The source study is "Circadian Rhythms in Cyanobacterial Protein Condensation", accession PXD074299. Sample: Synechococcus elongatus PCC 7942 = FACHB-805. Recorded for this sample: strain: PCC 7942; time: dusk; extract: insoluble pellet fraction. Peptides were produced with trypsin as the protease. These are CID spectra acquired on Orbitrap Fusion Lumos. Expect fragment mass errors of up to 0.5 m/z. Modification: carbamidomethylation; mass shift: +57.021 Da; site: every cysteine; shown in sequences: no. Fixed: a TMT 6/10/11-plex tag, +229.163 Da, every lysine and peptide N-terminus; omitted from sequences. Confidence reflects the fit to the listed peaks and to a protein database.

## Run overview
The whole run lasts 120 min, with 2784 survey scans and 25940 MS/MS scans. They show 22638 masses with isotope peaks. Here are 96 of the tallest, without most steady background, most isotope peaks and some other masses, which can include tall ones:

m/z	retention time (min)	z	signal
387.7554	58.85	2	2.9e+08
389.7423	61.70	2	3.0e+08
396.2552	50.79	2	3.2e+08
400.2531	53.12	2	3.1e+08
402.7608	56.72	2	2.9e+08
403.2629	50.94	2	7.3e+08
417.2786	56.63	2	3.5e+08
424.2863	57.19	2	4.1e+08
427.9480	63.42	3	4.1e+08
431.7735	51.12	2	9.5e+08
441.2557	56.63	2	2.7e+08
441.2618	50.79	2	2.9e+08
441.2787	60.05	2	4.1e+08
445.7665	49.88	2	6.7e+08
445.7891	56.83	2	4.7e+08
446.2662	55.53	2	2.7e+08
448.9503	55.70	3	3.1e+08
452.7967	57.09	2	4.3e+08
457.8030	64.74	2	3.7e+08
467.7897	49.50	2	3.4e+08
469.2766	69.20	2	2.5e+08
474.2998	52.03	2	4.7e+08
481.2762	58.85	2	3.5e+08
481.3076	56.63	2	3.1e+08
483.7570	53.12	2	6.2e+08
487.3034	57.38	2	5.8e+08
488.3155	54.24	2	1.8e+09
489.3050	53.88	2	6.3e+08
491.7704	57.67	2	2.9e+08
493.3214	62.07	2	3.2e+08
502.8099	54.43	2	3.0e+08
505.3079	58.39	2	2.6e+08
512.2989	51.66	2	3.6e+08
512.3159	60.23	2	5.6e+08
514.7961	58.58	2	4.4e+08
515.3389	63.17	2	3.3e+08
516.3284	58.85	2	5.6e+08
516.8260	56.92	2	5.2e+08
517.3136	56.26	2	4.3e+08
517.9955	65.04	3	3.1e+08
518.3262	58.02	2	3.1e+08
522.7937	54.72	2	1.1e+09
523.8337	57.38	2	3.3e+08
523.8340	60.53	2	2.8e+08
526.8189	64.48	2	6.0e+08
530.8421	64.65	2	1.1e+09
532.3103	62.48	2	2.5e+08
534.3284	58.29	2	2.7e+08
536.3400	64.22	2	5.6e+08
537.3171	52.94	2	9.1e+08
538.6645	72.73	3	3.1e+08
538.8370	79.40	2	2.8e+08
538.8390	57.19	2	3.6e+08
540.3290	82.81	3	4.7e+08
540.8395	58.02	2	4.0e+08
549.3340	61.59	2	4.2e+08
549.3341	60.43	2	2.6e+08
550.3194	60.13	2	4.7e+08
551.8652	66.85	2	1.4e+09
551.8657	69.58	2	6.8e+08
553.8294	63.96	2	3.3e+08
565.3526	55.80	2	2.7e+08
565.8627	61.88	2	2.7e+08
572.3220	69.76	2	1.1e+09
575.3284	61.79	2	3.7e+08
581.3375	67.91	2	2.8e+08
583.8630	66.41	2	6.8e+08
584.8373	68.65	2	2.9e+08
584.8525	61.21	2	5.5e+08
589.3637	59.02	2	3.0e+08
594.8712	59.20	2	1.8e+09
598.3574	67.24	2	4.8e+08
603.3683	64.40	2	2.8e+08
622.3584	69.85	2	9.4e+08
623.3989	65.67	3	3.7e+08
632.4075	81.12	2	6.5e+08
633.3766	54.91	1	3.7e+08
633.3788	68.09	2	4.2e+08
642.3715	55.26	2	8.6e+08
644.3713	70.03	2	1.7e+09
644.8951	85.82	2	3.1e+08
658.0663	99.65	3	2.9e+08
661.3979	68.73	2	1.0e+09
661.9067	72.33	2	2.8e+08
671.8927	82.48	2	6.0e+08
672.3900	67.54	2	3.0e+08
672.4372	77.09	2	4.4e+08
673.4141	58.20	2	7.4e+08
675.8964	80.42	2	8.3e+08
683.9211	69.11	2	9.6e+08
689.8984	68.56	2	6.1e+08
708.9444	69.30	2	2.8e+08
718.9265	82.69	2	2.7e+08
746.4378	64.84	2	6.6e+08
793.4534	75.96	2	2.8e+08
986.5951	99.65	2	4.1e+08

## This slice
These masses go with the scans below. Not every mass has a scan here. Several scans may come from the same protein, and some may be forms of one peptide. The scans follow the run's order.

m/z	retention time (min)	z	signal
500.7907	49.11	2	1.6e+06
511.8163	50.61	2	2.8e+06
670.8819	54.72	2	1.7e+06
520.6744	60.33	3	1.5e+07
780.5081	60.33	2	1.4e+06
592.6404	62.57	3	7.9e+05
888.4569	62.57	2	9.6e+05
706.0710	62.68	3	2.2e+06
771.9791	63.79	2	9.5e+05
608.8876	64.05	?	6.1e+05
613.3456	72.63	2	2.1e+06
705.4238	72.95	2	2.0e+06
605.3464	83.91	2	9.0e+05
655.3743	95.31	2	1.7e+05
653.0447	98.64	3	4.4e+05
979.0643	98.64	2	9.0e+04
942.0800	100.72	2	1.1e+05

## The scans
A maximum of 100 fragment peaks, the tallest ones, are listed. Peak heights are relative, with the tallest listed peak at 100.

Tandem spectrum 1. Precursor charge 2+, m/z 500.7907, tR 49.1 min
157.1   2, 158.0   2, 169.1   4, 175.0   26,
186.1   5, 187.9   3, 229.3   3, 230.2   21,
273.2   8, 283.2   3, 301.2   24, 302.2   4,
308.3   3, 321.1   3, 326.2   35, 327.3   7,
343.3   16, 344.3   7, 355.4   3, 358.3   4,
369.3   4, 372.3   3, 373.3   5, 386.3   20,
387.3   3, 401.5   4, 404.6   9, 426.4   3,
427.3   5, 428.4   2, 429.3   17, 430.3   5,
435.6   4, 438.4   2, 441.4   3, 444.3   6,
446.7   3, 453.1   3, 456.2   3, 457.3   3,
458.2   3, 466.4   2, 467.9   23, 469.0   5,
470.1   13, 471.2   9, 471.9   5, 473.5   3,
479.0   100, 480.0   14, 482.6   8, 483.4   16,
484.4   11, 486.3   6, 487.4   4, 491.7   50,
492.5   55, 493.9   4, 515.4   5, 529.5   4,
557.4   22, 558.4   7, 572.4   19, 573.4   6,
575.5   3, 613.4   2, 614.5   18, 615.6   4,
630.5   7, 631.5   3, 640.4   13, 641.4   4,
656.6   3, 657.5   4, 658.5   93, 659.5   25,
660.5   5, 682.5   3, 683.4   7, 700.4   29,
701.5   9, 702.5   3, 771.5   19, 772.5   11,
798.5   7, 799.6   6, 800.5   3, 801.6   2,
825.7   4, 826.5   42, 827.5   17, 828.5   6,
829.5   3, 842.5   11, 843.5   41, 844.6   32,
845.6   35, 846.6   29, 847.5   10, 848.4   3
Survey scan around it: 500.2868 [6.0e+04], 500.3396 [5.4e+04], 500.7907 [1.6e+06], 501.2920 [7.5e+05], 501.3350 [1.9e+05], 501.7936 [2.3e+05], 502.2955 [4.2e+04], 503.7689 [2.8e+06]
Putative peptide: AQGATPAR, very high, 99%
Source protein: Thiosulphate-binding protein (Synpcc7942_1686, Q31MK3)
Interpreted peaks: [(658.5, "b5+"), (491.7, "precursor-H2O++"), (826.5, "b7+"), (700.4, "y7+"), (175.0, "y1+"), (659.5, "b5+ isotope"), (301.2, "b1+"), (557.4, "b4+"), (572.4, "y6+"), (429.3, "b2+"), (827.5, "b7+ isotope"), (343.3, "y3+"), (640.4, "b5-H2O+"), (701.5, "y7+ isotope"), (683.4, "y7-NH3+"), (558.4, "b4+ isotope"), (486.3, "b3+"), (573.4, "y6+ isotope"), (444.3, "y4+"), (430.3, "b2+ isotope"), (427.3, "y4-NH3+"), (515.4, "y5+")]

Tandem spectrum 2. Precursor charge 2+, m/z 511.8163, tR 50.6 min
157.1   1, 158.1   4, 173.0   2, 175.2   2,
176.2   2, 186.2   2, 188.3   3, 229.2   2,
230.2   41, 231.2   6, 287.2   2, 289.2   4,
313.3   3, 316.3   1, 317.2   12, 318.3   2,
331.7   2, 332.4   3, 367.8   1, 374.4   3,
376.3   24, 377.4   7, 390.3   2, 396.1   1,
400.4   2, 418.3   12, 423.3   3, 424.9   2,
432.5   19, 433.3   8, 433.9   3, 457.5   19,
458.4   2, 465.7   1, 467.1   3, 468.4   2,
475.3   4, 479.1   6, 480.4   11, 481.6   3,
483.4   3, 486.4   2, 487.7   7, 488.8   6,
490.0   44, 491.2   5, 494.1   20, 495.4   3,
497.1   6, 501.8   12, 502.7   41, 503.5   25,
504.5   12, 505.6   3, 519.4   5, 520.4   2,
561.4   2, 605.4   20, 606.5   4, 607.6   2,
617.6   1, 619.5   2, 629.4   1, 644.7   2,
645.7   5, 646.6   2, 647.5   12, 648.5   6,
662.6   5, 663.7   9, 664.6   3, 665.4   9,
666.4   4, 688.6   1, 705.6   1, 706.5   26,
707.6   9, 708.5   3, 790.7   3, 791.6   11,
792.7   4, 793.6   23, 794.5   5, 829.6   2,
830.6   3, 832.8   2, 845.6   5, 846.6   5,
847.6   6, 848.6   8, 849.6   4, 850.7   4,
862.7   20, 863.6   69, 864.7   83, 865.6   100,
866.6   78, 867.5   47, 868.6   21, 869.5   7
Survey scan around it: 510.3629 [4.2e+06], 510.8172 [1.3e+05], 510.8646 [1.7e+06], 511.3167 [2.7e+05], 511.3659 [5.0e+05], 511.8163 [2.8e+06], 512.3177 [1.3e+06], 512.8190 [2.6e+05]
Putative peptide: not identified

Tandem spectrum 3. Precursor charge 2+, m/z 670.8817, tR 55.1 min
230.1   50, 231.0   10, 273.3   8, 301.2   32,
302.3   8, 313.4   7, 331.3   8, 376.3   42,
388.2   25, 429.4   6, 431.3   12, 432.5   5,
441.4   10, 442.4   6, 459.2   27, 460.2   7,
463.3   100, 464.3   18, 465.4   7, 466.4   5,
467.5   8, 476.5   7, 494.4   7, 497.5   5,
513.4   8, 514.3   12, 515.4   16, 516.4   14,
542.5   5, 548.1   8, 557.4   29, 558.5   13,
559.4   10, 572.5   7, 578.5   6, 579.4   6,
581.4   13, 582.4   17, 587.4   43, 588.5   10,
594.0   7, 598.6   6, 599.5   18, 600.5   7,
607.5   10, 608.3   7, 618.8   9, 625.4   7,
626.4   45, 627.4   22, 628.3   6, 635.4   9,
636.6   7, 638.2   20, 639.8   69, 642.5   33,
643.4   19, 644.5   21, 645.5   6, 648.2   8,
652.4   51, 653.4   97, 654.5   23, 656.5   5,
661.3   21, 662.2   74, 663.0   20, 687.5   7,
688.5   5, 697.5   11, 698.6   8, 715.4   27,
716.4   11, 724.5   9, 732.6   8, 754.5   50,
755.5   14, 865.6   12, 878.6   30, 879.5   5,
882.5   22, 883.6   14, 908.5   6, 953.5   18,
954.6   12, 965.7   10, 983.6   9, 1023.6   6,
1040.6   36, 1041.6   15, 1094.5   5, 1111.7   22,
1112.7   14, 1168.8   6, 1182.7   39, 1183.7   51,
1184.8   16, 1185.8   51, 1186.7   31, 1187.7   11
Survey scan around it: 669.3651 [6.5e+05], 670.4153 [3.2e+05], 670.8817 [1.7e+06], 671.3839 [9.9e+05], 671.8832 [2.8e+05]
Putative peptide: ASAQGAYSK, very high, 99%
Source protein: Sodium-dependent bicarbonate transporter (Synpcc7942_1475, Q31N64)
Interpreted peaks: [(463.3, "y2+"), (662.2, "precursor-H2O++"), (754.5, "y5+"), (626.4, "y3+"), (587.4, "b4+"), (376.3, "y1+"), (1040.6, "y8+"), (301.2, "b1+"), (878.6, "b7+"), (459.2, "b3+"), (715.4, "b6+"), (388.2, "b2+"), (882.5, "y6+"), (644.5, "b5+"), (464.3, "y2+ isotope"), (953.5, "y7+"), (1041.6, "y8+ isotope"), (883.6, "y6+ isotope"), (755.5, "y5+ isotope"), (954.6, "y7+ isotope"), (431.3, "a3+"), (697.5, "y4+ or b6-H2O+"), (716.4, "b6+ isotope"), (588.5, "b4+ isotope"), (273.3, "a1+"), (687.5, "a6+"), (460.2, "b3+ isotope"), (645.5, "b5+ isotope"), (1023.6, "y8-NH3+"), (879.5, "b7+ isotope")]

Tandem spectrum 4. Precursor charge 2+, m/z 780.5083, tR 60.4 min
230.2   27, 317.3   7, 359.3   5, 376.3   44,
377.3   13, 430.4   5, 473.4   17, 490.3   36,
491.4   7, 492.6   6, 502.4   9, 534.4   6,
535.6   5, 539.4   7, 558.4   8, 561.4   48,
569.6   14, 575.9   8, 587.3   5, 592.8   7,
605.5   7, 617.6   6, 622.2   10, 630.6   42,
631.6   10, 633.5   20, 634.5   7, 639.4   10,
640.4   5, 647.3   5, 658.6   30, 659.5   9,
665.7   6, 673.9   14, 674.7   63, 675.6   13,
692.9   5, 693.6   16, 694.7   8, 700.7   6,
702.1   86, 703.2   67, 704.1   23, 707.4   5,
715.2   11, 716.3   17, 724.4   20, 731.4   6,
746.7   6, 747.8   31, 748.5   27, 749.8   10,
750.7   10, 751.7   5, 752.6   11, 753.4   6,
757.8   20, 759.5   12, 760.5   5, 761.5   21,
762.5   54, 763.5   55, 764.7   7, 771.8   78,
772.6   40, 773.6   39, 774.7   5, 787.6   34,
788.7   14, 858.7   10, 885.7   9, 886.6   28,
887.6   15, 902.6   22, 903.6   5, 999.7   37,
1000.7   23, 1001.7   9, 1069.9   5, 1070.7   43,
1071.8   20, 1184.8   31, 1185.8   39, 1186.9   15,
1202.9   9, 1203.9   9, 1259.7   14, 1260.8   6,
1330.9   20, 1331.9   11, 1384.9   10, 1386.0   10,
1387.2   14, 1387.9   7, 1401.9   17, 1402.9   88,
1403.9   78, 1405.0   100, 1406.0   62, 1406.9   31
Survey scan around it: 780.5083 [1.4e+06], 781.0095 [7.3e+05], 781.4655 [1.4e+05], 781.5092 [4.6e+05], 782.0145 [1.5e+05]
Putative peptide: AKEVLANK, very high, 99%
Source protein: Putative ATP-dependent Clp protease proteolytic subunit-like (clpR, Q9L4P4)
Interpreted peaks: [(771.8, "precursor-H2O++"), (674.7, "y4+"), (561.4, "y3+"), (376.3, "y1+"), (1070.7, "b6+"), (630.6, "a2+ or y7++"), (773.6, "y5+"), (999.7, "b5+"), (490.3, "y2+"), (787.6, "b3+"), (1184.8, "b7+"), (658.6, "b2+"), (886.6, "b4+"), (1000.7, "b5+ isotope"), (902.6, "y6+"), (1071.8, "b6+ isotope"), (473.4, "y2-NH3+"), (887.6, "b4+ isotope"), (1259.7, "y7+"), (788.7, "b3+ isotope"), (675.6, "y4+ isotope"), (377.3, "y1+ isotope"), (759.5, "a3+"), (858.7, "a4+"), (659.5, "b2+ isotope"), (491.4, "y2+ isotope"), (1260.8, "y7+ isotope"), (903.6, "y6+ isotope"), (774.7, "y5+ isotope"), (359.3, "y1-NH3+")]

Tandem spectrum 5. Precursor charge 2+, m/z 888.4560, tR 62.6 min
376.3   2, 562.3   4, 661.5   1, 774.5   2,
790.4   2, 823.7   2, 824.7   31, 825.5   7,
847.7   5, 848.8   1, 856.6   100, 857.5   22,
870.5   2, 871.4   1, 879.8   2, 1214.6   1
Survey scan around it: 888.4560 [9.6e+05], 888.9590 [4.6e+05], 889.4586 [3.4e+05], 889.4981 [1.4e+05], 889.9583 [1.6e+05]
Putative peptide: FM[Oxidation]GGSM[Oxidation]GSVVGEK, high, 90%
Source protein: Acetyl-coenzyme A carboxylase carboxyl transferase subunit beta (accD, Q54776)
Interpreted peaks: [(847.7, "y6+"), (562.3, "y3+"), (376.3, "y1+"), (661.5, "y4+"), (1214.6, "b10+"), (848.8, "y6+ isotope")]

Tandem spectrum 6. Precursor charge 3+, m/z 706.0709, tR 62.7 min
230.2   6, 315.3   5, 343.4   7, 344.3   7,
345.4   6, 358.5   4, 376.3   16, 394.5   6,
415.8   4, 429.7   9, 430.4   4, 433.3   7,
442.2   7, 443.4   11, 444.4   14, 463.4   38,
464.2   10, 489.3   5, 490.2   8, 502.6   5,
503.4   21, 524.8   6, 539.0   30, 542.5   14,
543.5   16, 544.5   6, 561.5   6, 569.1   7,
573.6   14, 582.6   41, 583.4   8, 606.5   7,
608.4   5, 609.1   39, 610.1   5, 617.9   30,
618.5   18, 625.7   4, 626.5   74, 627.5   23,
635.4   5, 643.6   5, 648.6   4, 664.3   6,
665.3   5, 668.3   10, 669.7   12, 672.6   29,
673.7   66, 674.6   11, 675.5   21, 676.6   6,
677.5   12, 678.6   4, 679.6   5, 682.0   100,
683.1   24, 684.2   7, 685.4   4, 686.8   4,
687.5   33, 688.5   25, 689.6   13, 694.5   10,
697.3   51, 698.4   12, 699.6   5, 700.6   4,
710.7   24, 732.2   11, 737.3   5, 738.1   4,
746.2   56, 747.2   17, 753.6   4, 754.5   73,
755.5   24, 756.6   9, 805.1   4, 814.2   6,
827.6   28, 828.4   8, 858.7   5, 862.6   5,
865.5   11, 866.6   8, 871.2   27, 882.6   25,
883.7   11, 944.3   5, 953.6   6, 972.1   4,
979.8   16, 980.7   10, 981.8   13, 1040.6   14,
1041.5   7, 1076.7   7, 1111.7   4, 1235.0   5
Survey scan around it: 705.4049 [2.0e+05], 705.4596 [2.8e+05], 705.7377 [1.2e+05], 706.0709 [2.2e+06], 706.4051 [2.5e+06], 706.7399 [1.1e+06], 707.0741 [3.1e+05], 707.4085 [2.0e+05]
Relative to scan 3, the neutral mass is about 775.44 Da heavier. Recurring here: scan 3's y1+, y2+, y3+, y5+, y6+, y7+ and y8+. Shifted by that mass: scan 3's b1+ to 1076.7 (b6+ here), b3+ to 1235.0 (b8+ here).
Putative peptide: KEAAFASAQGAYSK, very high, 99%
Source protein: Sodium-dependent bicarbonate transporter (Synpcc7942_1475, Q31N64)
Interpreted peaks: [(682.0, "b9++"), (626.5, "y3+"), (754.5, "y5+"), (746.2, "b11++"), (697.3, "y4+"), (582.6, "b7++"), (609.1, "b8-H2O++"), (463.4, "y2+"), (617.9, "b8++"), (539.0, "b6++"), (827.6, "b12++"), (871.2, "b13++"), (882.6, "y6+"), (755.5, "y5+ isotope"), (710.7, "b10++"), (627.5, "y3+ isotope"), (503.4, "b5++"), (376.3, "y1+"), (1040.6, "y8+"), (573.6, "b7-H2O++"), (698.4, "y4+ isotope"), (865.5, "y6-NH3+"), (883.7, "y6+ isotope"), (464.2, "y2+ isotope"), (1076.7, "b6+"), (1041.5, "y8+ isotope"), (953.6, "y7+"), (1235.0, "b8+"), (858.7, "b4+"), (1111.7, "y9+")]

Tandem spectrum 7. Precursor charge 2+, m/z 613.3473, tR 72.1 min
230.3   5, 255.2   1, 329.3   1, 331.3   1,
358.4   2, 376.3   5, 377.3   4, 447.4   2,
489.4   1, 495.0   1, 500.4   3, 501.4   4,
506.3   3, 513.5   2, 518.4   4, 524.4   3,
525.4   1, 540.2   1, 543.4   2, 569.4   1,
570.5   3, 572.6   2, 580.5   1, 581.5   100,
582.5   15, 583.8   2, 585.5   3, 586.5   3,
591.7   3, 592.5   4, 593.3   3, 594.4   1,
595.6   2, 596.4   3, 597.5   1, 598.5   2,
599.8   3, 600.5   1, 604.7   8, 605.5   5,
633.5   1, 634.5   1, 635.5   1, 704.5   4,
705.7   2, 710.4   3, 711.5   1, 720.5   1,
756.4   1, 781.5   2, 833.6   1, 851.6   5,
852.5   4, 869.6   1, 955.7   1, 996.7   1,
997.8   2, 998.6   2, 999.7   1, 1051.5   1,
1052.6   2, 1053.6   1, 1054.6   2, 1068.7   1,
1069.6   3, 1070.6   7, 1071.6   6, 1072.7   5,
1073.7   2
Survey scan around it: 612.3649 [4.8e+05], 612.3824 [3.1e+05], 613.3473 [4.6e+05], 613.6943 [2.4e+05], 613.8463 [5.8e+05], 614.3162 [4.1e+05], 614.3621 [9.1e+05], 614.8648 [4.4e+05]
Putative peptide: TM[Oxidation]LEIFAR, high, 90%
Source protein: Putative ATP-dependent Clp protease proteolytic subunit-like (clpR, Q9L4P4)
Interpreted peaks: [(376.3, "y3-NH3+"), (506.3, "y4+")]

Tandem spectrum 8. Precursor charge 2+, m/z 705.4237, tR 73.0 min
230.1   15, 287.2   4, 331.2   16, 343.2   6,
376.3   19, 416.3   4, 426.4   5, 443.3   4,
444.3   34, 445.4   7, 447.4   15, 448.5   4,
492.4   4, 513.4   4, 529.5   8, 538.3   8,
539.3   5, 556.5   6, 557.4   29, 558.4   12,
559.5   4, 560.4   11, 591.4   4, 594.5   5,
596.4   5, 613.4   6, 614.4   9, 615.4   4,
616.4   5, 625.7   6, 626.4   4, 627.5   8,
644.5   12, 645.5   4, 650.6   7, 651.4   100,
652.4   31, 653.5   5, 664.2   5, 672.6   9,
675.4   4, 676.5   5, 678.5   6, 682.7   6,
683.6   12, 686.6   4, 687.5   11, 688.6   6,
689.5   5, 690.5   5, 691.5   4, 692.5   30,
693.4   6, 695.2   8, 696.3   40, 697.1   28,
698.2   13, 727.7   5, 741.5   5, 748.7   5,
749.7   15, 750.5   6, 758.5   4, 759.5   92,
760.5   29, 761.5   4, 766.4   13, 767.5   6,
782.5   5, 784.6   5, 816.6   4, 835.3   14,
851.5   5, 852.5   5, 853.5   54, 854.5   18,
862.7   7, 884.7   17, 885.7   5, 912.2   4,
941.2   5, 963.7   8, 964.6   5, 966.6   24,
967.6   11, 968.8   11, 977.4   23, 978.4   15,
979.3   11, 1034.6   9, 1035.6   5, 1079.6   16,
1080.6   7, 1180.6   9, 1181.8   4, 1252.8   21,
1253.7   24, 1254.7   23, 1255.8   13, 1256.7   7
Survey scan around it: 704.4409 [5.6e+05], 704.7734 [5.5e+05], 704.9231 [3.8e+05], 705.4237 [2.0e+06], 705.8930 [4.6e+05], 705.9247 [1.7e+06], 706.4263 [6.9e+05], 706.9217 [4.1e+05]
Putative peptide: unidentified

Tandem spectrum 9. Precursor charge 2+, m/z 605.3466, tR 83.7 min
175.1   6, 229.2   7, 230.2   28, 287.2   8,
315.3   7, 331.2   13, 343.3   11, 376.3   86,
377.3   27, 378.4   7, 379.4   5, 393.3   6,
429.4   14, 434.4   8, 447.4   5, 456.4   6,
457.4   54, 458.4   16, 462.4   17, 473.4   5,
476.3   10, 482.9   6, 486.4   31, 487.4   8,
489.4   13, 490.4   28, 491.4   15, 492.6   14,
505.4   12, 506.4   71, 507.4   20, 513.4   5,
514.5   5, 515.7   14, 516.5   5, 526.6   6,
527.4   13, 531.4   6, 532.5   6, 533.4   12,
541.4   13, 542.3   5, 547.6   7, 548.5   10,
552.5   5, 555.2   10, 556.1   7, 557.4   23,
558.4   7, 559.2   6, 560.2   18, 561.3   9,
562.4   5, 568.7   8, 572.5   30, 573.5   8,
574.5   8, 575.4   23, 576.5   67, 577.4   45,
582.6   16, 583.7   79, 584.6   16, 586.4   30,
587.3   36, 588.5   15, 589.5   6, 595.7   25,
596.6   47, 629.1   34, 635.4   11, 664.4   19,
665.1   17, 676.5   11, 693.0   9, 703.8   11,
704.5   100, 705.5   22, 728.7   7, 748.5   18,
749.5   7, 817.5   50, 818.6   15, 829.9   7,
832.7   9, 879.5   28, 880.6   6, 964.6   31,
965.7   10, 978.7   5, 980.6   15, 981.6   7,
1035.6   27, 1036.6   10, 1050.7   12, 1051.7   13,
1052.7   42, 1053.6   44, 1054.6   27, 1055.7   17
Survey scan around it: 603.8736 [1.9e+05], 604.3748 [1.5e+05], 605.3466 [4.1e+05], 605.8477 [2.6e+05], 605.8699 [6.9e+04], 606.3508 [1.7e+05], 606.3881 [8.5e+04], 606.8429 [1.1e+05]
Putative peptide: TMLEIFAR, very high, 99%
Source protein: Putative ATP-dependent Clp protease proteolytic subunit-like (clpR, Q9L4P4)
Interpreted peaks: [(704.5, "b4+"), (506.4, "y4+"), (817.5, "b5+"), (596.6, "precursor-H2O++"), (964.6, "b6+"), (879.5, "y7+"), (1035.6, "b7+"), (575.4, "b3+"), (557.4, "b3-H2O+"), (705.5, "b4+ isotope"), (507.4, "y4+ isotope"), (748.5, "y6+"), (462.4, "b2+"), (818.6, "b5+ isotope"), (331.2, "b1+"), (635.4, "y5+"), (1036.6, "b7+ isotope"), (965.7, "b6+ isotope"), (434.4, "a2+"), (229.2, "y2-NH3+"), (749.5, "y6+ isotope"), (175.1, "y1+"), (880.6, "y7+ isotope"), (393.3, "y3+")]

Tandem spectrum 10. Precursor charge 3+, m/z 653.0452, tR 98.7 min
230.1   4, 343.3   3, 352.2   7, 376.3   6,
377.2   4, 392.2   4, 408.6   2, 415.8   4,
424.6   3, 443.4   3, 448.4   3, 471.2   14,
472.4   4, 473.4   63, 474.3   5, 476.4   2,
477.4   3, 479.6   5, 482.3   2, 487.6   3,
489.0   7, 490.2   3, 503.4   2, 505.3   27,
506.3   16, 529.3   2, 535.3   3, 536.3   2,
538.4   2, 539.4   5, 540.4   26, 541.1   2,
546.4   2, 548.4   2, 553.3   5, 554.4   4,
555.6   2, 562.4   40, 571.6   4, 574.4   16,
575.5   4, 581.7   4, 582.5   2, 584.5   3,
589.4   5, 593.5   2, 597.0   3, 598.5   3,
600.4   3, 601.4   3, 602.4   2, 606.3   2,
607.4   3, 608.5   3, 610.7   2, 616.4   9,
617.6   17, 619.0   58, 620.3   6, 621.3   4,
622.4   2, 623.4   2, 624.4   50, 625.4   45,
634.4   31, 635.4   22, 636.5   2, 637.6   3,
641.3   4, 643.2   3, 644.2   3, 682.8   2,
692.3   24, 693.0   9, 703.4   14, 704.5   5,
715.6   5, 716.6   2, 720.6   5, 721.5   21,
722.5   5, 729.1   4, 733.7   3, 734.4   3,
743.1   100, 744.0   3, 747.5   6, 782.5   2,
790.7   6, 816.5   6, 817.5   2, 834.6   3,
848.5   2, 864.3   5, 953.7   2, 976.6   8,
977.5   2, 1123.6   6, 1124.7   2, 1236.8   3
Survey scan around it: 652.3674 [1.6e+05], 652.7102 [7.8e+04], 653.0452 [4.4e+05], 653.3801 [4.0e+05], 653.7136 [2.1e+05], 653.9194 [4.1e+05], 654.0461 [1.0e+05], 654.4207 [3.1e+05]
Putative peptide: VAEAFTQFLFTPK, very high, 99%
Source protein: Thiosulphate-binding protein (Synpcc7942_1686, Q31MK3)
Interpreted peaks: [(743.1, "b11++"), (473.4, "y2+"), (619.0, "b9++"), (562.4, "b8++"), (692.3, "b10++"), (721.5, "y4+"), (574.4, "y3+"), (703.4, "y4-H2O+"), (976.6, "b7+"), (747.5, "b5+"), (376.3, "y1+"), (1123.6, "b8+"), (722.5, "y4+ isotope"), (474.3, "y2+ isotope"), (575.5, "y3+ isotope"), (1236.8, "b9+"), (600.4, "b4+"), (834.6, "y5+"), (977.5, "b7+ isotope"), (848.5, "b6+"), (1124.7, "b8+ isotope"), (529.3, "b3+")]

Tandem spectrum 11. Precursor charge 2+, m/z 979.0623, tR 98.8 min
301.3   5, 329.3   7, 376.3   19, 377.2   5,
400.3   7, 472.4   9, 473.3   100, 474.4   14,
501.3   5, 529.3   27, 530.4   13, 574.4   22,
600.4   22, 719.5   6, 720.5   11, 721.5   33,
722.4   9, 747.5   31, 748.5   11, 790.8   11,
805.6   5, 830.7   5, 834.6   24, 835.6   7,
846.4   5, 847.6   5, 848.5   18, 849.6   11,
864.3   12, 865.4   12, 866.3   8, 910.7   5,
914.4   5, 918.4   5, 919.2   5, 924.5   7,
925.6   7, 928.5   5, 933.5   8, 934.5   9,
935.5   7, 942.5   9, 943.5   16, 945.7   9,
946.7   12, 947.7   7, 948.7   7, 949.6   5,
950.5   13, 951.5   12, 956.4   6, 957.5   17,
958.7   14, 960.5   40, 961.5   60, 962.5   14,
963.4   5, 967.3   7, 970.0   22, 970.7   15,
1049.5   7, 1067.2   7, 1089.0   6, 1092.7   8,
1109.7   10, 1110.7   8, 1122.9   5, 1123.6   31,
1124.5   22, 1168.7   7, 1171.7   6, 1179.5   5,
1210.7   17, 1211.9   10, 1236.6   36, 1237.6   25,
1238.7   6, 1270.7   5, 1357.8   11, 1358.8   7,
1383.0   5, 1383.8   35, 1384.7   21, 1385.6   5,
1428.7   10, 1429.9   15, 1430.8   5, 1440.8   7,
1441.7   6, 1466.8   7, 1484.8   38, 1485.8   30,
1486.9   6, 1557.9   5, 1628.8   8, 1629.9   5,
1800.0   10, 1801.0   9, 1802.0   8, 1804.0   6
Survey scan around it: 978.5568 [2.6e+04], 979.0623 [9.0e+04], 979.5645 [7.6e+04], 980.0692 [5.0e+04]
Same neutral mass as scan 10, in a different charge state and at about the same time. Shared peaks include scan 10's b6+, b8+, b9+, y1+, y2+, y3+, y4+ and y5+.
Putative peptide: VAEAFTQFLFTPK, very high, 99%
Source protein: Thiosulphate-binding protein (Synpcc7942_1686, Q31MK3)
Interpreted peaks: [(473.3, "y2+"), (1484.8, "b11+"), (1236.6, "b9+"), (1383.8, "b10+"), (721.5, "y4+"), (747.5, "b5+"), (1123.6, "b8+"), (1485.8, "b11+ isotope"), (529.3, "b3+"), (1237.6, "b9+ isotope"), (834.6, "y5+"), (600.4, "b4+"), (970.0, "precursor-H2O++"), (574.4, "y3+"), (1124.5, "b8+ isotope"), (1384.7, "b10+ isotope"), (376.3, "y1+"), (848.5, "b6+"), (1210.7, "y8+"), (474.4, "y2+ isotope"), (1357.8, "y9+"), (849.6, "b6+ isotope"), (748.5, "b5+ isotope"), (1109.7, "y7+"), (1428.7, "y10+"), (722.4, "y4+ isotope"), (1092.7, "y7-NH3+"), (1110.7, "y7+ isotope"), (1628.8, "y12+"), (835.6, "y5+ isotope"), (1466.8, "b11-H2O+"), (329.3, "b1+"), (400.3, "b2+"), (1358.8, "y9+ isotope"), (719.5, "a5+"), (301.3, "a1+"), (501.3, "a3+"), (377.2, "y1+ isotope"), (1557.9, "y11+"), (1629.9, "y12+ isotope")]

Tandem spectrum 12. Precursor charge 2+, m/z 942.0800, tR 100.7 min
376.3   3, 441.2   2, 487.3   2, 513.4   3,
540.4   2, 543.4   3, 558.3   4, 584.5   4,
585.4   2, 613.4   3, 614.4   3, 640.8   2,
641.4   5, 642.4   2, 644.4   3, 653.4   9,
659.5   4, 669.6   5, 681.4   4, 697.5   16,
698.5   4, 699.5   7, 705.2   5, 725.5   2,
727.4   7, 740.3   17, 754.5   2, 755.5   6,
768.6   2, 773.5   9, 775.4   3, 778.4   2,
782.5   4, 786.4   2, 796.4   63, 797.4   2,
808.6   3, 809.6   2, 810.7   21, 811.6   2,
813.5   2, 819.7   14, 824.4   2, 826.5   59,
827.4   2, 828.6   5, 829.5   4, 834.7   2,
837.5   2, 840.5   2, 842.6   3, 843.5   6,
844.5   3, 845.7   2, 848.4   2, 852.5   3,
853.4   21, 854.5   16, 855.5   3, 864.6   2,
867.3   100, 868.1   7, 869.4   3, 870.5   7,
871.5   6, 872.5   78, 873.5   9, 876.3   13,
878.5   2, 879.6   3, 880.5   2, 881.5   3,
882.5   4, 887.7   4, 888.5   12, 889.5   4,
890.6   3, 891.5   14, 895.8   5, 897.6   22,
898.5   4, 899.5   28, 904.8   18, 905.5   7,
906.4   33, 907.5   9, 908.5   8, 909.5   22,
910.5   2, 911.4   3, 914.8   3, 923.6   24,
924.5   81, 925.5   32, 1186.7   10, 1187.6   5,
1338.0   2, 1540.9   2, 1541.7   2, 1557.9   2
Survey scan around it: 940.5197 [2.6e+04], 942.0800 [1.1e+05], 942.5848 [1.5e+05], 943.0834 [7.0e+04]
Putative peptide: IGIAIPLFLGLAQTIGG, moderate, 80% / something else, very low, 20%
Source protein: Sodium-dependent bicarbonate transporter (Synpcc7942_1475, Q31N64), if the peptide is right
Interpreted peaks: [(697.5, "b5+"), (1186.7, "y12+"), (699.5, "y8-NH3+"), (641.4, "y7-H2O+"), (1187.6, "y12+ isotope"), (584.5, "b4+"), (659.5, "y7+"), (513.4, "b3+"), (879.6, "a7+"), (1338.0, "b11+"), (1540.9, "y16+"), (1541.7, "y16+ isotope"), (585.4, "b4+ isotope")]

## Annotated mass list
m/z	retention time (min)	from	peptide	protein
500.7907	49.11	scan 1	AQGATPAR	Thiosulphate-binding protein (Q31MK3)
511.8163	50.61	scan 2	unknown	-
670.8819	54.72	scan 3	ASAQGAYSK	Sodium-dependent bicarbonate transporter (Q31N64)
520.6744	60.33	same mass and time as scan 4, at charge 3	AKEVLANK	clpR
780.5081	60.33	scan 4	AKEVLANK	clpR
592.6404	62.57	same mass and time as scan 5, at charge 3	FM[Oxidation]GGSM[Oxidation]GSVVGEK	accD
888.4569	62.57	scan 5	FM[Oxidation]GGSM[Oxidation]GSVVGEK	accD
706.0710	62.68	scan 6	KEAAFASAQGAYSK	Sodium-dependent bicarbonate transporter (Q31N64)
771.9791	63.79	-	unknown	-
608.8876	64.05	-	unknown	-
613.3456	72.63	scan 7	TM[Oxidation]LEIFAR	clpR
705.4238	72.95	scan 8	unknown	-
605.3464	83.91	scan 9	TMLEIFAR	clpR
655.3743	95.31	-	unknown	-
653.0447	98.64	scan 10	VAEAFTQFLFTPK	Thiosulphate-binding protein (Q31MK3)
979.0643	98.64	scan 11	VAEAFTQFLFTPK	Thiosulphate-binding protein (Q31MK3)
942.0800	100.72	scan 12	IGIAIPLFLGLAQTIGG (uncertain)	Sodium-dependent bicarbonate transporter (Q31N64), if the peptide is right

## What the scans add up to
- Scans 1, 10 and 11: 2 peptides of Thiosulphate-binding protein (Synpcc7942_1686, Q31MK3). These scans cover residues 179-186 and 267-279 of its 341 residues.
- Scans 3 and 6: 2 peptides of Sodium-dependent bicarbonate transporter (Synpcc7942_1475, Q31N64). These scans cover residues 165-178 of its 373 residues. Scan 12 may belong here too.
- Scans 4, 7 and 9: 2 peptides of Putative ATP-dependent Clp protease proteolytic subunit-like (clpR, Q9L4P4). These scans cover residues 164-171 and 173-180 of its 228 residues.